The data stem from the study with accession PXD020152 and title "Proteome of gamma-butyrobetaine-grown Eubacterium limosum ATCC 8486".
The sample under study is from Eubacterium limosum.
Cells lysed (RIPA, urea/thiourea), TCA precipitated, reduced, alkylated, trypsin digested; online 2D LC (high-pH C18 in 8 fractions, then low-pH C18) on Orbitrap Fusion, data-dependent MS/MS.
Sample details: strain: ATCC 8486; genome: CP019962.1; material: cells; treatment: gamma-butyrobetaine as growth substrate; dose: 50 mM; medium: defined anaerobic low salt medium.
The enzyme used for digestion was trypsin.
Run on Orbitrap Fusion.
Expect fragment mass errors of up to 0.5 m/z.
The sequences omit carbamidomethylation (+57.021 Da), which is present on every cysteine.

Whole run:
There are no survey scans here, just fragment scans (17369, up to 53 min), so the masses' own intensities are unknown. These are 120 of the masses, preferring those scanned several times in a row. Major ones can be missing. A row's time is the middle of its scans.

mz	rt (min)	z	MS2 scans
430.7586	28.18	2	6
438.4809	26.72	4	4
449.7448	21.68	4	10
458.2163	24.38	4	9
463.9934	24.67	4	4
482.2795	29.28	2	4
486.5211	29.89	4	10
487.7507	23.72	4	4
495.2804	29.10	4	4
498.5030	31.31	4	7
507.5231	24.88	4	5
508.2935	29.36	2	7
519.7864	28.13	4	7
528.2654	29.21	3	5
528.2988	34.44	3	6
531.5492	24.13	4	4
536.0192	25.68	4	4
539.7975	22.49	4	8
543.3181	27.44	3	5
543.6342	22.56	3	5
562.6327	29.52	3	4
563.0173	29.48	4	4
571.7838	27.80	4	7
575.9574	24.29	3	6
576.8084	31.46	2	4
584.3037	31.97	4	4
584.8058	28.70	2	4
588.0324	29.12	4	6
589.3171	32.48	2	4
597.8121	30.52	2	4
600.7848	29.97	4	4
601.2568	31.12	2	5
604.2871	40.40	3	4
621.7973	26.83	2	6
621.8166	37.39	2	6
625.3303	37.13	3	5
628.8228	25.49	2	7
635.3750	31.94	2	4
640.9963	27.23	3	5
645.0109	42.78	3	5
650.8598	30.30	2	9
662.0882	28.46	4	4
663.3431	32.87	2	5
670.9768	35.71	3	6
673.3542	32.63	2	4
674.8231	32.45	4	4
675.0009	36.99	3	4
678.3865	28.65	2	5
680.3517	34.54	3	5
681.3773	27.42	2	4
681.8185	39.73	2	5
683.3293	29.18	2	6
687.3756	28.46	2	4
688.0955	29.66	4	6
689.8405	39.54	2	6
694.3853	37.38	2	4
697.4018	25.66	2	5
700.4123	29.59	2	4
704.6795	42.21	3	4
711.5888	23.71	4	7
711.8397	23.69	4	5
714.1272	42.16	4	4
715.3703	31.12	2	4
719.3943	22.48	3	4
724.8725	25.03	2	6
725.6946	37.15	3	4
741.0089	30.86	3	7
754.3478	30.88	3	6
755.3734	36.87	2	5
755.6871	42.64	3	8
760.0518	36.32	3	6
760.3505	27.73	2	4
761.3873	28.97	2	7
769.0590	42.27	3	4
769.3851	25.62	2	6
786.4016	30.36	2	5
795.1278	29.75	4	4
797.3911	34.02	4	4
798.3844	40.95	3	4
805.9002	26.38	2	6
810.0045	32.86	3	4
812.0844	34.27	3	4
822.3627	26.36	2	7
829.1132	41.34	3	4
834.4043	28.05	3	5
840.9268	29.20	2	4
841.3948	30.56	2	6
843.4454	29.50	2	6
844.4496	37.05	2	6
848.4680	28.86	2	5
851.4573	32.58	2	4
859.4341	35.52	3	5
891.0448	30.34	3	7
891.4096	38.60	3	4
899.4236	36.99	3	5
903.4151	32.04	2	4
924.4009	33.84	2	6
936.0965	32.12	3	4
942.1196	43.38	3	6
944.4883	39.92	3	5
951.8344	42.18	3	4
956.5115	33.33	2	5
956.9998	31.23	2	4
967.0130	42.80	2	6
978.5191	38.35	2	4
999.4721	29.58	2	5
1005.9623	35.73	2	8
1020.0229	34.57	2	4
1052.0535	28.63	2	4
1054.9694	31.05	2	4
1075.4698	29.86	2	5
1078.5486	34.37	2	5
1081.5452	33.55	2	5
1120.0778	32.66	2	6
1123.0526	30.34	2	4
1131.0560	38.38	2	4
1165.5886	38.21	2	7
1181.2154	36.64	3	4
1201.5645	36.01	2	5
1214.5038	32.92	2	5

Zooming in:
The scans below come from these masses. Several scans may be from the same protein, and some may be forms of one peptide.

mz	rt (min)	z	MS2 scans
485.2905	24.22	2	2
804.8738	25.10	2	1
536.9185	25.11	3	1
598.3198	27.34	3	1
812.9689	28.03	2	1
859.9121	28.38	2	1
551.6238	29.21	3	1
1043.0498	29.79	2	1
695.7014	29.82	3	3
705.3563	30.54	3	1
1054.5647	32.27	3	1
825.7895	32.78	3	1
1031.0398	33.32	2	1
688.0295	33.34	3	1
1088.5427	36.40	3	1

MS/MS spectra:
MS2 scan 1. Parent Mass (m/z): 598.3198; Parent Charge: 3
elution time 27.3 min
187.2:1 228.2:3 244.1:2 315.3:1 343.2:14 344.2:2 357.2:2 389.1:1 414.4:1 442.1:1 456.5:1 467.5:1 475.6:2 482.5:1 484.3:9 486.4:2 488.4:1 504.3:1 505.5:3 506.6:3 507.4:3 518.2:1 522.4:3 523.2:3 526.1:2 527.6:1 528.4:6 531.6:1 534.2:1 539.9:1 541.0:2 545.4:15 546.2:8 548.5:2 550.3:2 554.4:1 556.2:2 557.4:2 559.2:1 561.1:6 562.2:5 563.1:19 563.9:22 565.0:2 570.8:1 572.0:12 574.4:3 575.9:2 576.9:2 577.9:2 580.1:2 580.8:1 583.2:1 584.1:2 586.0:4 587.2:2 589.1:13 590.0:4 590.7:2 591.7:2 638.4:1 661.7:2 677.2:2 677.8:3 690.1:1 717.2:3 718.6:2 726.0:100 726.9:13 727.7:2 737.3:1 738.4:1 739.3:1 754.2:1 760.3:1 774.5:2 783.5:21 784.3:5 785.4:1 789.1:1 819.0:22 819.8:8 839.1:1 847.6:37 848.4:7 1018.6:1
Assignment: VGADPGSISYEKSIITR
Reliability: 0.99
Ions assigned:
ion	m/z
b3	228.2
b4	343.2
y13+++ or y4-H2O	484.3
y8++	505.5
y5	589.1
y5 isotope	590.0
y12++	677.2
y13++	726.0
y14++	783.5
b9	784.3
b9 isotope	785.4
y15++	819.0
y16++	847.6

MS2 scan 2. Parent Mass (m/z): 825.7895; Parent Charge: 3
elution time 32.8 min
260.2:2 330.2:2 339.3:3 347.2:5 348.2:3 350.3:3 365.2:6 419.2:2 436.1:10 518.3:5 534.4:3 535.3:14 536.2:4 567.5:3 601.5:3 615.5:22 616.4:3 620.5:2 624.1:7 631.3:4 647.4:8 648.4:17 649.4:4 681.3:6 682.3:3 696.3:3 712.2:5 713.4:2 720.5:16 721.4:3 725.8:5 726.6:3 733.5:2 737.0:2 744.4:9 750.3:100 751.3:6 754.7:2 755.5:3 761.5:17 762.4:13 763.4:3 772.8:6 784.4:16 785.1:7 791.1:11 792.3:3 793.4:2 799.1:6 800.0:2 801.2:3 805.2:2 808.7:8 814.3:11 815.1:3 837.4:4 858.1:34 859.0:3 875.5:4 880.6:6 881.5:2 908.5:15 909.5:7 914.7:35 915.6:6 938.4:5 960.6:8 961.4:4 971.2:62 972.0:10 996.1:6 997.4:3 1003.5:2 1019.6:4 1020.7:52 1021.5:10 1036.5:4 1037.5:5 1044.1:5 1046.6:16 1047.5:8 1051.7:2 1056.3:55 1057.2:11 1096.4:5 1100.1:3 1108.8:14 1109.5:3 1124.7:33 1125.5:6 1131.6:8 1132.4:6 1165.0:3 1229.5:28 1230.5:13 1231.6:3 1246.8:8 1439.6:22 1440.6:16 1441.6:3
Assignment: NIHAVLIFKPLPEQLDEEEIK
Reliability: 0.99
Ions assigned:
ion	m/z
y2	260.2
b3-H2O	347.2
b3	365.2
b4-NH3	419.2
b4	436.1
b5	535.3
b5 isotope	536.2
y10++	615.5
b6-NH3	631.3
y5	647.4
b6	648.4
b6 isotope	649.4
y12++	720.5
y19+++	750.3
b7	761.5
y6	762.4
y6 isotope	763.4
y13++	784.4
y14++	858.1
y7	875.5
b8	908.5
b8 isotope	909.5
y15++	914.7
y16++	971.2
y8	1003.5
b9-NH3	1019.6
y17++	1020.7
b9	1036.5
b18++	1044.1
y18++	1056.3
b19++	1108.8
y19++	1124.7
y10	1229.5
y10 isotope	1230.5
b11	1246.8
y12	1439.6
y12 isotope	1440.6

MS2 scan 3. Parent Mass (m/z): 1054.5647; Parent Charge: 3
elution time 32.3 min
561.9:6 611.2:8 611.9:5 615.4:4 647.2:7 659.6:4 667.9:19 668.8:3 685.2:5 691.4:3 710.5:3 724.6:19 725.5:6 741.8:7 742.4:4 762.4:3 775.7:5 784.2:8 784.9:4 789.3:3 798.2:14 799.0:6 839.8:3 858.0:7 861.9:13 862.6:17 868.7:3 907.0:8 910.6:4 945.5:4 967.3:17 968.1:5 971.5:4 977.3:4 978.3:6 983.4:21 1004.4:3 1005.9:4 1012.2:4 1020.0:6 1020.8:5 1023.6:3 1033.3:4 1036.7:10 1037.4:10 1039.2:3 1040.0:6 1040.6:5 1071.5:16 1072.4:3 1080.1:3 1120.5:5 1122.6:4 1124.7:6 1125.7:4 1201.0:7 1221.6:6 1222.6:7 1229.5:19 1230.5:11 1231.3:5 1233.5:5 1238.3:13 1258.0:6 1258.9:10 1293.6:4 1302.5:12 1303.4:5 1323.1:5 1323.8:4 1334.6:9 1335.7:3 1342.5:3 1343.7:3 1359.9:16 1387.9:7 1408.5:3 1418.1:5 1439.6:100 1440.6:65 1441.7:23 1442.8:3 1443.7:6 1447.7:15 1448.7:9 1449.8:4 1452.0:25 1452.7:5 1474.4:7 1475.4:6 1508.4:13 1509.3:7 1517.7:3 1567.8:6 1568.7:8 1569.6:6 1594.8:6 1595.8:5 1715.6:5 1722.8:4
Against scan 2, the neutral mass is about 686.33 Da heavier. Recurring here: that scan's y5, y6, y10, y12 and y19++. Moved by the same mass: scan 2's b4 to 1122.6 (b10 here), b5 to 1221.6 (b11 here), b6 to 1334.6 (b12 here), b7 to 1447.7 (b13 here), b8 to 1594.8 (b14 here).
Assignment: TLNDDKNIHAVLIFKPLPEQLDEEEIK
Reliability: 0.99
Ions assigned:
ion	m/z
y5	647.2
b12++	667.9
b13++	724.6
y6	762.4
b14++	798.2
b15++	861.9
y23+++	907.0
b16++	910.6
b17++	967.3
y25+++	983.4
b19-NH3++ or b19-H2O++	1071.5
b19++	1080.1
b10	1122.6
y19++	1124.7
b11	1221.6
y10	1229.5
y10 isotope	1230.5
y21++	1238.3
y22++	1302.5
b12	1334.6
b12 isotope	1335.7
y11	1342.5
y23++	1359.9
y12	1439.6
y12 isotope	1440.6
b13	1447.7
b13 isotope	1448.7
b25++	1452.0
y25++	1474.4
b26++	1508.4
y13	1567.8
b14	1594.8
b14 isotope	1595.8
b15	1722.8

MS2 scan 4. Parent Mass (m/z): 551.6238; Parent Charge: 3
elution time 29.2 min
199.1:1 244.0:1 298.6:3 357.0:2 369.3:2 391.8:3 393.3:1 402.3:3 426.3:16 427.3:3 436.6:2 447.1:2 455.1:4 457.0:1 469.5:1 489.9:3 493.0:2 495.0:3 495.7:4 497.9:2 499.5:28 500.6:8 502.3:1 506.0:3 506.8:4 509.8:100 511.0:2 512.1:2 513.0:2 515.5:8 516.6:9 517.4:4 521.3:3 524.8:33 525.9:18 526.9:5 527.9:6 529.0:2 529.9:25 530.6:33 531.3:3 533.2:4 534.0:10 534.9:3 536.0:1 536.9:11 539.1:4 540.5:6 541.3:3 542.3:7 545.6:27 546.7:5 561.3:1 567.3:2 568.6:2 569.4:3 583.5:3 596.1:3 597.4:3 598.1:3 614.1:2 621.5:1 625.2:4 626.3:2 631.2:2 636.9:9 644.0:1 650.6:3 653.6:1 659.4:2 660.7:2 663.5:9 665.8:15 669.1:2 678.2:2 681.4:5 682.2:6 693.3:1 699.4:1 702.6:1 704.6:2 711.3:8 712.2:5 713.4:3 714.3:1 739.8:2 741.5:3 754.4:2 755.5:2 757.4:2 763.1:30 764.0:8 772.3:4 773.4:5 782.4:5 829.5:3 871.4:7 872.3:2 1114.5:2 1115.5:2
Assignment: KYYVFAVADGLGGHR
Reliability: 0.99
Ions assigned:
ion	m/z
y8++	391.8
y4	426.3
y4 isotope	427.3
b3	455.1
prec-H2O+++	545.6
y6	596.1
y13++	681.4
y7	711.3
y14++	763.1
b6	772.3
y8	782.4
b7	871.4
b7 isotope	872.3

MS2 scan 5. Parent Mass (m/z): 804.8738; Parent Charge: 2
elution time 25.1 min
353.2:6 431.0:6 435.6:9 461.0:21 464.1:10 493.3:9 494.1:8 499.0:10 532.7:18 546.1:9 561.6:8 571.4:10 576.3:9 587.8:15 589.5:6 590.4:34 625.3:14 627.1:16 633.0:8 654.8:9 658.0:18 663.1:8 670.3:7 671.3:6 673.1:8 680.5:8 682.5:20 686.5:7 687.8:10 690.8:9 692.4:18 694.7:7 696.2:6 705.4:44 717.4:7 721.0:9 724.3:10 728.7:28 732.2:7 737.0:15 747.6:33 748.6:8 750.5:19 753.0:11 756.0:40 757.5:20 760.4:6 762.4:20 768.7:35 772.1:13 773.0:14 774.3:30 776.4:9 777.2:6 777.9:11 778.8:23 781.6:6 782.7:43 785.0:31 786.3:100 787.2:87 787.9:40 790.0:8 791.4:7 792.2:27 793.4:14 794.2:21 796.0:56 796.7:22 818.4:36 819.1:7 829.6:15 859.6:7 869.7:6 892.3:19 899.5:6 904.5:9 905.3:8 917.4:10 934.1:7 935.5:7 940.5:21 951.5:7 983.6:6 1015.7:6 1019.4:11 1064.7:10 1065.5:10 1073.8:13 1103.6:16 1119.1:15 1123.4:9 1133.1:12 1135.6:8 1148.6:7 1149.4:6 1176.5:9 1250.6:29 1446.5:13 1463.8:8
Assignment: DENGEFVLN(+0.98)EEGKK
Reliability: 0.99
Ions assigned:
ion	m/z
y5	590.4
b6	692.4
y6	705.4
y13++	747.6
b7-NH3	774.3
b7	791.4
prec-H2O++	796.0
y7	818.4
y8-H2O	899.5
b8	904.5
y8	917.4
b9	1019.4
b10	1148.6
y10-NH3	1176.5
y11	1250.6

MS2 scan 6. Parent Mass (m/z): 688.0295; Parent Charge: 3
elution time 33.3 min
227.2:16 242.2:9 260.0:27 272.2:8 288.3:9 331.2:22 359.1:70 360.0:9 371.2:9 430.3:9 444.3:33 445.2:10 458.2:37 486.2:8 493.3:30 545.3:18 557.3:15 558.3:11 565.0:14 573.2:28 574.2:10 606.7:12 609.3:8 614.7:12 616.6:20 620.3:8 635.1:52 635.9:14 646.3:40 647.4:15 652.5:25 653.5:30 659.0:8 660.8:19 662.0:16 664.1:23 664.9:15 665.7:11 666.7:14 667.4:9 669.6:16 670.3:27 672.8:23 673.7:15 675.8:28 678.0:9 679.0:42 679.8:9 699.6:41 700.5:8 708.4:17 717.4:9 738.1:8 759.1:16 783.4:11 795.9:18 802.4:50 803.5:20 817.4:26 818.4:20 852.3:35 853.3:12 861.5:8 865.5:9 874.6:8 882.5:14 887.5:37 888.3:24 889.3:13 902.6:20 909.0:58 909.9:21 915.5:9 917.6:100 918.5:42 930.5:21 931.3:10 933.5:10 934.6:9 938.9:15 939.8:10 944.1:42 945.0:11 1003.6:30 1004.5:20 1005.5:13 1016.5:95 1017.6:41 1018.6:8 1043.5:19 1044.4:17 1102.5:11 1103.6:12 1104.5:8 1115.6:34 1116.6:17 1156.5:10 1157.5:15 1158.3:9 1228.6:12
Assignment: IIILDDSTSAVDTATDAAIR at M+1
Reliability: 0.99
Ions assigned:
ion	m/z
b2	227.2
y2	288.3
y3	359.1
y3 isotope	360.0
y4	430.3
y5	545.3
b11++	565.0
y6	646.3
y6 isotope	647.4
b13++	672.8
b14-H2O++	699.6
b14++	708.4
y7	717.4
b15++	759.1
b17++	852.3
y17++	861.5
b18++	887.5
y9-H2O	915.5
y9	933.5
b19++	944.1
y11	1103.6
y11 isotope	1104.5

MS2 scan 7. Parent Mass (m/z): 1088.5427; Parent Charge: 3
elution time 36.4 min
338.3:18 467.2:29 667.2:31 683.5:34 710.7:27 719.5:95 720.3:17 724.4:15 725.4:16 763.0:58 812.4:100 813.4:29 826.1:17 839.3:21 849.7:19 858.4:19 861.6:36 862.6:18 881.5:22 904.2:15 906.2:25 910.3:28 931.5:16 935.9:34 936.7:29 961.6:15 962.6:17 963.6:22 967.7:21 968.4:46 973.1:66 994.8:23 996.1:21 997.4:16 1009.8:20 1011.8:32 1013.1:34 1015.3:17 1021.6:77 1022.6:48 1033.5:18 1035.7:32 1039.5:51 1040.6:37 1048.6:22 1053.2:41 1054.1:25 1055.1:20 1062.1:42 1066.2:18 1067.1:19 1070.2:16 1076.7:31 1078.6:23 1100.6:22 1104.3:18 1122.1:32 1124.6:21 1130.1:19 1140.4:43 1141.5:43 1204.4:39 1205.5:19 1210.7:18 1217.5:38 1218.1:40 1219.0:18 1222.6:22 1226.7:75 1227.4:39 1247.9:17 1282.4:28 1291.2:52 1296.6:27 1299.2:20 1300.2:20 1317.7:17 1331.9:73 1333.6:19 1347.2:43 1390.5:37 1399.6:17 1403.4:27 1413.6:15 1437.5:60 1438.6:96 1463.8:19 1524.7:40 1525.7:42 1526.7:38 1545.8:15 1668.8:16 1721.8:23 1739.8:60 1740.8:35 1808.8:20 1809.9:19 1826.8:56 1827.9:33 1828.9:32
Assignment: IVEVLEEPISITDETASPSLTAEDGSIEYR
Reliability: 0.99
Ions assigned:
ion	m/z
y2	338.3
y3	467.2
y5	667.2
b6	683.5
y13++	719.5
y6	724.4
y14++	763.0
b7	812.4
b7 isotope	813.4
b15-H2O++	826.1
y7	839.3
b16-H2O++	861.6
a8	881.5
b18++	962.6
y8	968.4
y19++	1021.6
y9	1039.5
y9 isotope	1040.6
y10	1140.4
b11	1222.6
y23++	1226.7
y24++	1291.2
b25++	1299.2
b26-H2O++	1333.6
b27++	1399.6
y13	1437.5
b13	1438.6
b28++	1463.8
y14	1524.7
b15	1668.8
b16-H2O	1721.8
b16	1739.8
b16 isotope	1740.8
y17-NH3 or b17-H2O	1808.8
b17	1826.8
b17 isotope	1827.9

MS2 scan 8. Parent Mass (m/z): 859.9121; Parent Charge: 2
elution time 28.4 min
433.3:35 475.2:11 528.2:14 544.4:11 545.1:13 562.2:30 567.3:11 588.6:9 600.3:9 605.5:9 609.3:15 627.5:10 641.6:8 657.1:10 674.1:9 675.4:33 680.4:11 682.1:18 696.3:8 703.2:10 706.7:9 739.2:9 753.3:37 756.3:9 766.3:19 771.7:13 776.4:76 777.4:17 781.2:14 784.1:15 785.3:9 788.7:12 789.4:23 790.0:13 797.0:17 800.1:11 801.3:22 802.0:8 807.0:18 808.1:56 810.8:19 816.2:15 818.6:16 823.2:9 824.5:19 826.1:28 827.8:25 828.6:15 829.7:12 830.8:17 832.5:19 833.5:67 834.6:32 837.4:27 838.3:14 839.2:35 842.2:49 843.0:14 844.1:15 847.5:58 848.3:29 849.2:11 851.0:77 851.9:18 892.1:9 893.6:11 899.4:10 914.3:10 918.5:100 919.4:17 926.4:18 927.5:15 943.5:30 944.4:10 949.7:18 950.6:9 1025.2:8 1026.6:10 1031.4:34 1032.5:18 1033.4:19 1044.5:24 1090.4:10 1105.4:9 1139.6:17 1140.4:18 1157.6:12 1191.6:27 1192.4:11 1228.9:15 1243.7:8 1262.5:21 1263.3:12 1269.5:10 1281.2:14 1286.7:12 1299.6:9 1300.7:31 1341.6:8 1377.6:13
Assignment: VNQDACLAATIENSGR
Reliability: 0.99
Ions assigned:
ion	m/z
y4	433.3
b5	528.2
y5	562.2
y6	675.4
y14++	753.3
y7	776.4
y7 isotope	777.4
b7	801.3
y8	847.5
y8 isotope	848.3
prec-H2O++	851.0
y9	918.5
y9 isotope	919.4
b9-NH3	926.4
b9	943.5
b9 isotope	944.4
y10	1031.4
y10 isotope	1032.5
b10	1044.5
b11	1157.6
y11	1191.6
y11 isotope	1192.4
y13	1377.6

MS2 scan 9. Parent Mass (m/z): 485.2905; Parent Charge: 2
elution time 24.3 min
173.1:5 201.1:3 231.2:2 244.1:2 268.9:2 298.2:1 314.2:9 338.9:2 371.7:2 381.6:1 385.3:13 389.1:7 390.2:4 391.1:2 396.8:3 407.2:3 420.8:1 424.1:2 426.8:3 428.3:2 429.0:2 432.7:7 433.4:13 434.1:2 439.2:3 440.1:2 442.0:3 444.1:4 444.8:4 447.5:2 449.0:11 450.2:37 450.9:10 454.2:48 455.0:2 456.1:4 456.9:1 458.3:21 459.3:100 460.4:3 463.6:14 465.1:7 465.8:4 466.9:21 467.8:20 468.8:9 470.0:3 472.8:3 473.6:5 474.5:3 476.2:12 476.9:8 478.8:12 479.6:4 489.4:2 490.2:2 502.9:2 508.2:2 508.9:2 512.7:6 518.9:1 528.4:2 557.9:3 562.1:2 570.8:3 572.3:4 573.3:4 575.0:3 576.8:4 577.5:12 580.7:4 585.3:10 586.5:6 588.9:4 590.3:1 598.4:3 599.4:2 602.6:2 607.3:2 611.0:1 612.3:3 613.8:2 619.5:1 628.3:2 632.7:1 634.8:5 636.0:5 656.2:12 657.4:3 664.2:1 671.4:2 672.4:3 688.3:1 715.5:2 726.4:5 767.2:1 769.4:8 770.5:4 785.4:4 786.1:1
Assignment: SLIAGGVQPK
Reliability: 0.95
Ions assigned:
ion	m/z
a2	173.1
b2	201.1
y2	244.1
b3	314.2
b4 or y8++	385.3
y4-NH3	454.2
prec-H2O++	476.2
y5	528.4
y6	585.3
y7	656.2
y7 isotope	657.4
b8	726.4
y8	769.4
y8 isotope	770.5

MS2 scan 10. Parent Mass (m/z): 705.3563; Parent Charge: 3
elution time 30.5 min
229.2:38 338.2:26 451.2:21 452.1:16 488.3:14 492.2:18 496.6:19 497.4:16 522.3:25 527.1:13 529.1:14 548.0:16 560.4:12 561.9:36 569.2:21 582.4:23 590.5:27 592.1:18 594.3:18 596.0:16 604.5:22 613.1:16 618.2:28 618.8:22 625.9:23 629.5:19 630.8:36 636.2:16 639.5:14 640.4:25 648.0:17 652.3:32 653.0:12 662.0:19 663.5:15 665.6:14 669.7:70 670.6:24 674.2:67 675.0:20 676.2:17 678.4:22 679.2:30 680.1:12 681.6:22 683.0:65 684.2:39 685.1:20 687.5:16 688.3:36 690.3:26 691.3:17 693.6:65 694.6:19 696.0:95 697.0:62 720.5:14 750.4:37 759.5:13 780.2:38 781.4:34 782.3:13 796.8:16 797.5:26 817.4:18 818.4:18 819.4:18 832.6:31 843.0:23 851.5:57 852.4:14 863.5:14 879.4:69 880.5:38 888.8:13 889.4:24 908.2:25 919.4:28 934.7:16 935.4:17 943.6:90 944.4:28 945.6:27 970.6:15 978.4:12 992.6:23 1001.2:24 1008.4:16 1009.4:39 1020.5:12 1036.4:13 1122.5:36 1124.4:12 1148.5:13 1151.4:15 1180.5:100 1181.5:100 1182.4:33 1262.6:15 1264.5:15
Assignment: IDAIDTHENLLENNAIYR
Reliability: 0.99
Ions assigned:
ion	m/z
b2	229.2
y2	338.2
y3	451.2
y4	522.3
b10++	561.9
b11++	618.8
y5	636.2
b12++	683.0
y6	750.4
b14++	796.8
b15++	832.6
y14++	851.5
y7	879.4
y7 isotope	880.5
b16++	889.4
y15++	908.2
y16++	943.6
b17++	970.6
y17++	1001.2
b9	1009.4
b10	1122.5

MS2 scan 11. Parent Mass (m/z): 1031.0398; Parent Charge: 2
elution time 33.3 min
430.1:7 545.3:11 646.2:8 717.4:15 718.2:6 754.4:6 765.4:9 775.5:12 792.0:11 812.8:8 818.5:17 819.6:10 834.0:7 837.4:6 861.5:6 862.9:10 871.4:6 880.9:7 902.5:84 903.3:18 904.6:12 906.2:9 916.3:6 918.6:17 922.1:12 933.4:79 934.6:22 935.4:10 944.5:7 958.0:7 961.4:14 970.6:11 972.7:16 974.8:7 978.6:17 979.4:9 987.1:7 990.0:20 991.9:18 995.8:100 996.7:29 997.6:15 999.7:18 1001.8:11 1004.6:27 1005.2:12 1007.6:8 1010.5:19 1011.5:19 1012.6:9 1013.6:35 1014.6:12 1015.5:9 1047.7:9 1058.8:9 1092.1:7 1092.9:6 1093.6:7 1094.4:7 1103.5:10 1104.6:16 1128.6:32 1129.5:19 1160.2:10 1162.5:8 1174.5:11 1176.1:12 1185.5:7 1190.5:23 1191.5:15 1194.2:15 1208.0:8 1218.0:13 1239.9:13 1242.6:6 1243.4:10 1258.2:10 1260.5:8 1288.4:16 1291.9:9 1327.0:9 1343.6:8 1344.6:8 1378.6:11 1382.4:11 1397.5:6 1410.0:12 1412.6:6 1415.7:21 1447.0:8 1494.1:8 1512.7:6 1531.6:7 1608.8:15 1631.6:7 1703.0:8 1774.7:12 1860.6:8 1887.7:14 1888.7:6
Assignment: IIILDDSTSAVDTATDAAIR
Reliability: 0.99
Ions assigned:
ion	m/z
y4	430.1
y5	545.3
y6 or y13++	646.2
y7	717.4
y7 isotope	718.2
y8	818.5
y8 isotope	819.6
y17++	861.5
b8	871.4
y9-NH3	916.3
y9	933.4
y9 isotope	934.6
y19++	974.8
y11	1103.5
b11	1128.6
b11 isotope	1129.5
y12	1190.5
y12 isotope	1191.5
y14	1378.6
b14	1415.7
y16	1608.8

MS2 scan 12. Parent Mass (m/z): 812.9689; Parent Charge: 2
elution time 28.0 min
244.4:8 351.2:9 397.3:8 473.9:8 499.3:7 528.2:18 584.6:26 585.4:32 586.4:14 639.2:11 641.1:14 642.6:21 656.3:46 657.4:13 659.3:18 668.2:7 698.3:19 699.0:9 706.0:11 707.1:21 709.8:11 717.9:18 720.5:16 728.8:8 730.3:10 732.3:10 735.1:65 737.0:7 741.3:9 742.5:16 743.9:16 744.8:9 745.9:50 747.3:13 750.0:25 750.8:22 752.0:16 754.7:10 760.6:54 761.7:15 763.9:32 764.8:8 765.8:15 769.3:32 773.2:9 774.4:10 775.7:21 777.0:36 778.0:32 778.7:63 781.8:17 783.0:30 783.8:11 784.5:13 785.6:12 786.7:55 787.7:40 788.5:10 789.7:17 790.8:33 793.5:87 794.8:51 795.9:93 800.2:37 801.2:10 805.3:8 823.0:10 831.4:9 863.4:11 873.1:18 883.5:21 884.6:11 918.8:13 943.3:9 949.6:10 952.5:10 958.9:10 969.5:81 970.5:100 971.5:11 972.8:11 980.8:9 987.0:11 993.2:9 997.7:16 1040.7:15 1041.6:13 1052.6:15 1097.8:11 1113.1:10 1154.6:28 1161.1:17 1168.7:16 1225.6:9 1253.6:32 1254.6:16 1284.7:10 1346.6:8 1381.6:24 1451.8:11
Assignment: VLEDAKSLIAGGVQPK
Reliability: 0.99
Ions assigned:
ion	m/z
b5 or y5	528.2
y6	585.4
y6 isotope	586.4
b6-NH3 or y7-NH3	639.2
y7 or b6	656.3
y8	769.3
b9-NH3 or y10-NH3	952.5
y10	969.5
b12	1154.6
y12	1168.7
b13	1253.6
b13 isotope	1254.6

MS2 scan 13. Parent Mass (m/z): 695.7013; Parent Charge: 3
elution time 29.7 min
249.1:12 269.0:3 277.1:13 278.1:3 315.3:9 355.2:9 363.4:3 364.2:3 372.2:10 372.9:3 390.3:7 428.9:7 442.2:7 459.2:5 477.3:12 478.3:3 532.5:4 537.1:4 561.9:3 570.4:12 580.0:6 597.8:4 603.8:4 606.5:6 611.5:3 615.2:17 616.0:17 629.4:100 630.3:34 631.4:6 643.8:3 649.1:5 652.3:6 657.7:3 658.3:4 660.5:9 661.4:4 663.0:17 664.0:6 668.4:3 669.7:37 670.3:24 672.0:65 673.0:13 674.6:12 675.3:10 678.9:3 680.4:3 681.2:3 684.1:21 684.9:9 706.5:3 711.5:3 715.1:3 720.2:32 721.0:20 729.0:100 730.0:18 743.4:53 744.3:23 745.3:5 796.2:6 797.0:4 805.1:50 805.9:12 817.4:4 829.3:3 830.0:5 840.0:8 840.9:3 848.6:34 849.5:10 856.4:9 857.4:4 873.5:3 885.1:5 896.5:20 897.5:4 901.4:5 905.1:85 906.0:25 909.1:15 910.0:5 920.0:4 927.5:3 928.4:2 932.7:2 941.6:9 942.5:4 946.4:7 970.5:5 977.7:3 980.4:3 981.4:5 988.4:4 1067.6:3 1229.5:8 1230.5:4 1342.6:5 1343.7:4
Assignment: YILSPEKDPDALNPTNLGK
Reliability: 0.99
Ions assigned:
ion	m/z
a2	249.1
b2	277.1
y6++	315.3
b3-H2O or y7++	372.2
b3	390.3
b4-H2O	459.2
b4	477.3
b4 isotope	478.3
y11++	570.4
b10++	580.0
b11++	615.2
y6	629.4
y6 isotope	630.3
b12-H2O++	663.0
b12++	672.0
b13++	729.0
y7	743.4
y7 isotope	744.3
y15++	805.1
y16++	848.6
y8	856.4
y8 isotope	857.4
b16++	885.1
y17++	905.1
y9	927.5
b17++	941.6
b8	946.4
b11	1229.5
b11 isotope	1230.5
b12	1342.6
b12 isotope	1343.7

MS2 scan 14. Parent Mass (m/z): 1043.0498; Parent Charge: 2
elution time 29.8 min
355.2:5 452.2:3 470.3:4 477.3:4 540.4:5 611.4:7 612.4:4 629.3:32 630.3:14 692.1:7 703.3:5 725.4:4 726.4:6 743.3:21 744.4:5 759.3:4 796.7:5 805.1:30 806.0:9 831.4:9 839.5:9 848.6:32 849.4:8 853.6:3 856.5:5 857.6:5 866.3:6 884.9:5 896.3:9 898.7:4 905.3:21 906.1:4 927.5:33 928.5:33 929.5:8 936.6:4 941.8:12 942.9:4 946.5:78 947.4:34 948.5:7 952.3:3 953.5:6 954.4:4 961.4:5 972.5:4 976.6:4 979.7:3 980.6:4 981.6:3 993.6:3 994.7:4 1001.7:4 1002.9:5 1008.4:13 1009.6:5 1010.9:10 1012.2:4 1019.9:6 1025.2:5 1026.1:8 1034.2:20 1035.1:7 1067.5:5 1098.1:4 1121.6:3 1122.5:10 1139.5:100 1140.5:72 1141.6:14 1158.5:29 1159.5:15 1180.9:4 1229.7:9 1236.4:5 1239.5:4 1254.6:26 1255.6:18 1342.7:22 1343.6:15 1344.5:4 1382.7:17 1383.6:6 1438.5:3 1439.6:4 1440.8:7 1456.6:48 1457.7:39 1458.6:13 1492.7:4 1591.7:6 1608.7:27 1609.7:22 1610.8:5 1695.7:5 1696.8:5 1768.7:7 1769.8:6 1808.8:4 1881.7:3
Same neutral mass as scan 13, at another charge and at about the same time. The peaks in common include scan 13's b12, y6, y7, y8, y9, y15++, y16++ and y17++.
Assignment: YILSPEKDPDALNPTNLGK
Reliability: 0.99
Ions assigned:
ion	m/z
b4	477.3
y6	629.3
y6 isotope	630.3
b6	703.3
y7-H2O	725.4
y7-NH3	726.4
y7	743.3
y7 isotope	744.4
y15++	805.1
b7	831.4
y16-H2O++ or y8-NH3	839.5
y16++	848.6
y8	856.5
y17++	905.3
y9	927.5
b8-H2O	928.5
b8-H2O isotope	929.5
b8	946.5
b8 isotope	947.4
prec-H2O++	1034.2
y11-H2O	1121.6
y11-NH3	1122.5
y11	1139.5
y11 isotope	1140.5
b10	1158.5
b10 isotope	1159.5
b11	1229.7
y12	1254.6
y12 isotope	1255.6
b12	1342.7
b12 isotope	1343.6
y13	1382.7
y13 isotope	1383.6
b13-NH3	1439.6
b13	1456.6
b13 isotope	1457.7
y15-NH3	1591.7
y15	1608.7
y15 isotope	1609.7
y16	1695.7
y16 isotope	1696.8
b16	1768.7
b16 isotope	1769.8
y17	1808.8

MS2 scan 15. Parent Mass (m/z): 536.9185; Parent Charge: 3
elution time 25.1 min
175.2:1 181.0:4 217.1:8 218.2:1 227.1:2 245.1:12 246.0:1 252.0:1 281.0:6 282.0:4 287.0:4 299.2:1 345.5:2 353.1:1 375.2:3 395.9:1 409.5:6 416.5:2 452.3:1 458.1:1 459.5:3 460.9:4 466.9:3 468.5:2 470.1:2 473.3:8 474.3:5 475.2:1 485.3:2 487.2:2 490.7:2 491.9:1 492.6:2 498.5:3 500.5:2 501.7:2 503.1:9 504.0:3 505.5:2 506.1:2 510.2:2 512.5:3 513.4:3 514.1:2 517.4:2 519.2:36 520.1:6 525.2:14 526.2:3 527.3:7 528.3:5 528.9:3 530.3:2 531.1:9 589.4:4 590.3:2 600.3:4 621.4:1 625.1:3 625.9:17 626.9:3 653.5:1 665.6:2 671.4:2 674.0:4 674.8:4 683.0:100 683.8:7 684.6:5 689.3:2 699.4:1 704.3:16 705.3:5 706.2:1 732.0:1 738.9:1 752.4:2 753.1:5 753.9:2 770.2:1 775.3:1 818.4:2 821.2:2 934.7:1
Assignment: DENGEFVLN(+0.98)EEGKK
Reliability: 0.95
Ions assigned:
ion	m/z
a2	217.1
b2	245.1
y8++	459.5
prec-H2O+++	531.1
y11++	625.9
y12++	683.0

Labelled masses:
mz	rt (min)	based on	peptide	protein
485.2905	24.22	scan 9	SLIAGGVQPK	folD
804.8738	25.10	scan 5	DENGEFVLN(+0.98)EEGKK	folD
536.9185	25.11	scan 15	DENGEFVLN(+0.98)EEGKK	folD
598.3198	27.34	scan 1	VGADPGSISYEKSIITR	folD
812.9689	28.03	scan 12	VLEDAKSLIAGGVQPK	folD
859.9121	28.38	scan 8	VNQDACLAATIENSGR	Serine/threonine protein phosphatase (A0AAC9W2N3)
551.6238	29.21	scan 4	KYYVFAVADGLGGHR	Serine/threonine protein phosphatase (A0AAC9W2N3)
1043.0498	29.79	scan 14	YILSPEKDPDALNPTNLGK	folD
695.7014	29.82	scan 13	YILSPEKDPDALNPTNLGK	folD
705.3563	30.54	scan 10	IDAIDTHENLLENNAIYR	ABC transporter (A0AAC9QRA4)
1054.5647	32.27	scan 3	TLNDDKNIHAVLIFKPLPEQLDEEEIK	folD
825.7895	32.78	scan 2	NIHAVLIFKPLPEQLDEEEIK	folD
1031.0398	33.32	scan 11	IIILDDSTSAVDTATDAAIR	ABC transporter (A0AAC9QRA4)
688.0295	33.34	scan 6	IIILDDSTSAVDTATDAAIR at M+1	ABC transporter (A0AAC9QRA4)
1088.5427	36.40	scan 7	IVEVLEEPISITDETASPSLTAEDGSIEYR	ABC transporter (A0AAC9QRA4)

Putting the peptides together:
- Scans 1, 2, 3, 5, 9, 12, 13, 14 and 15: 7 peptides of Bifunctional protein FolD (folD, A0AAC9QSF5). These scans cover residues 19-34, 40-56, 84-129 and 237-250 of its 300 residues.
- Scans 4 and 8: 2 peptides of Serine/threonine protein phosphatase (B2M23_10045, A0AAC9W2N3). These scans cover residues 15-45 of its 248 residues.
- Scans 6, 7, 10 and 11: 3 peptides of ABC transporter (B2M23_02355, A0AAC9QRA4). These scans cover residues 307-336, 492-511 and 547-564 of its 576 residues.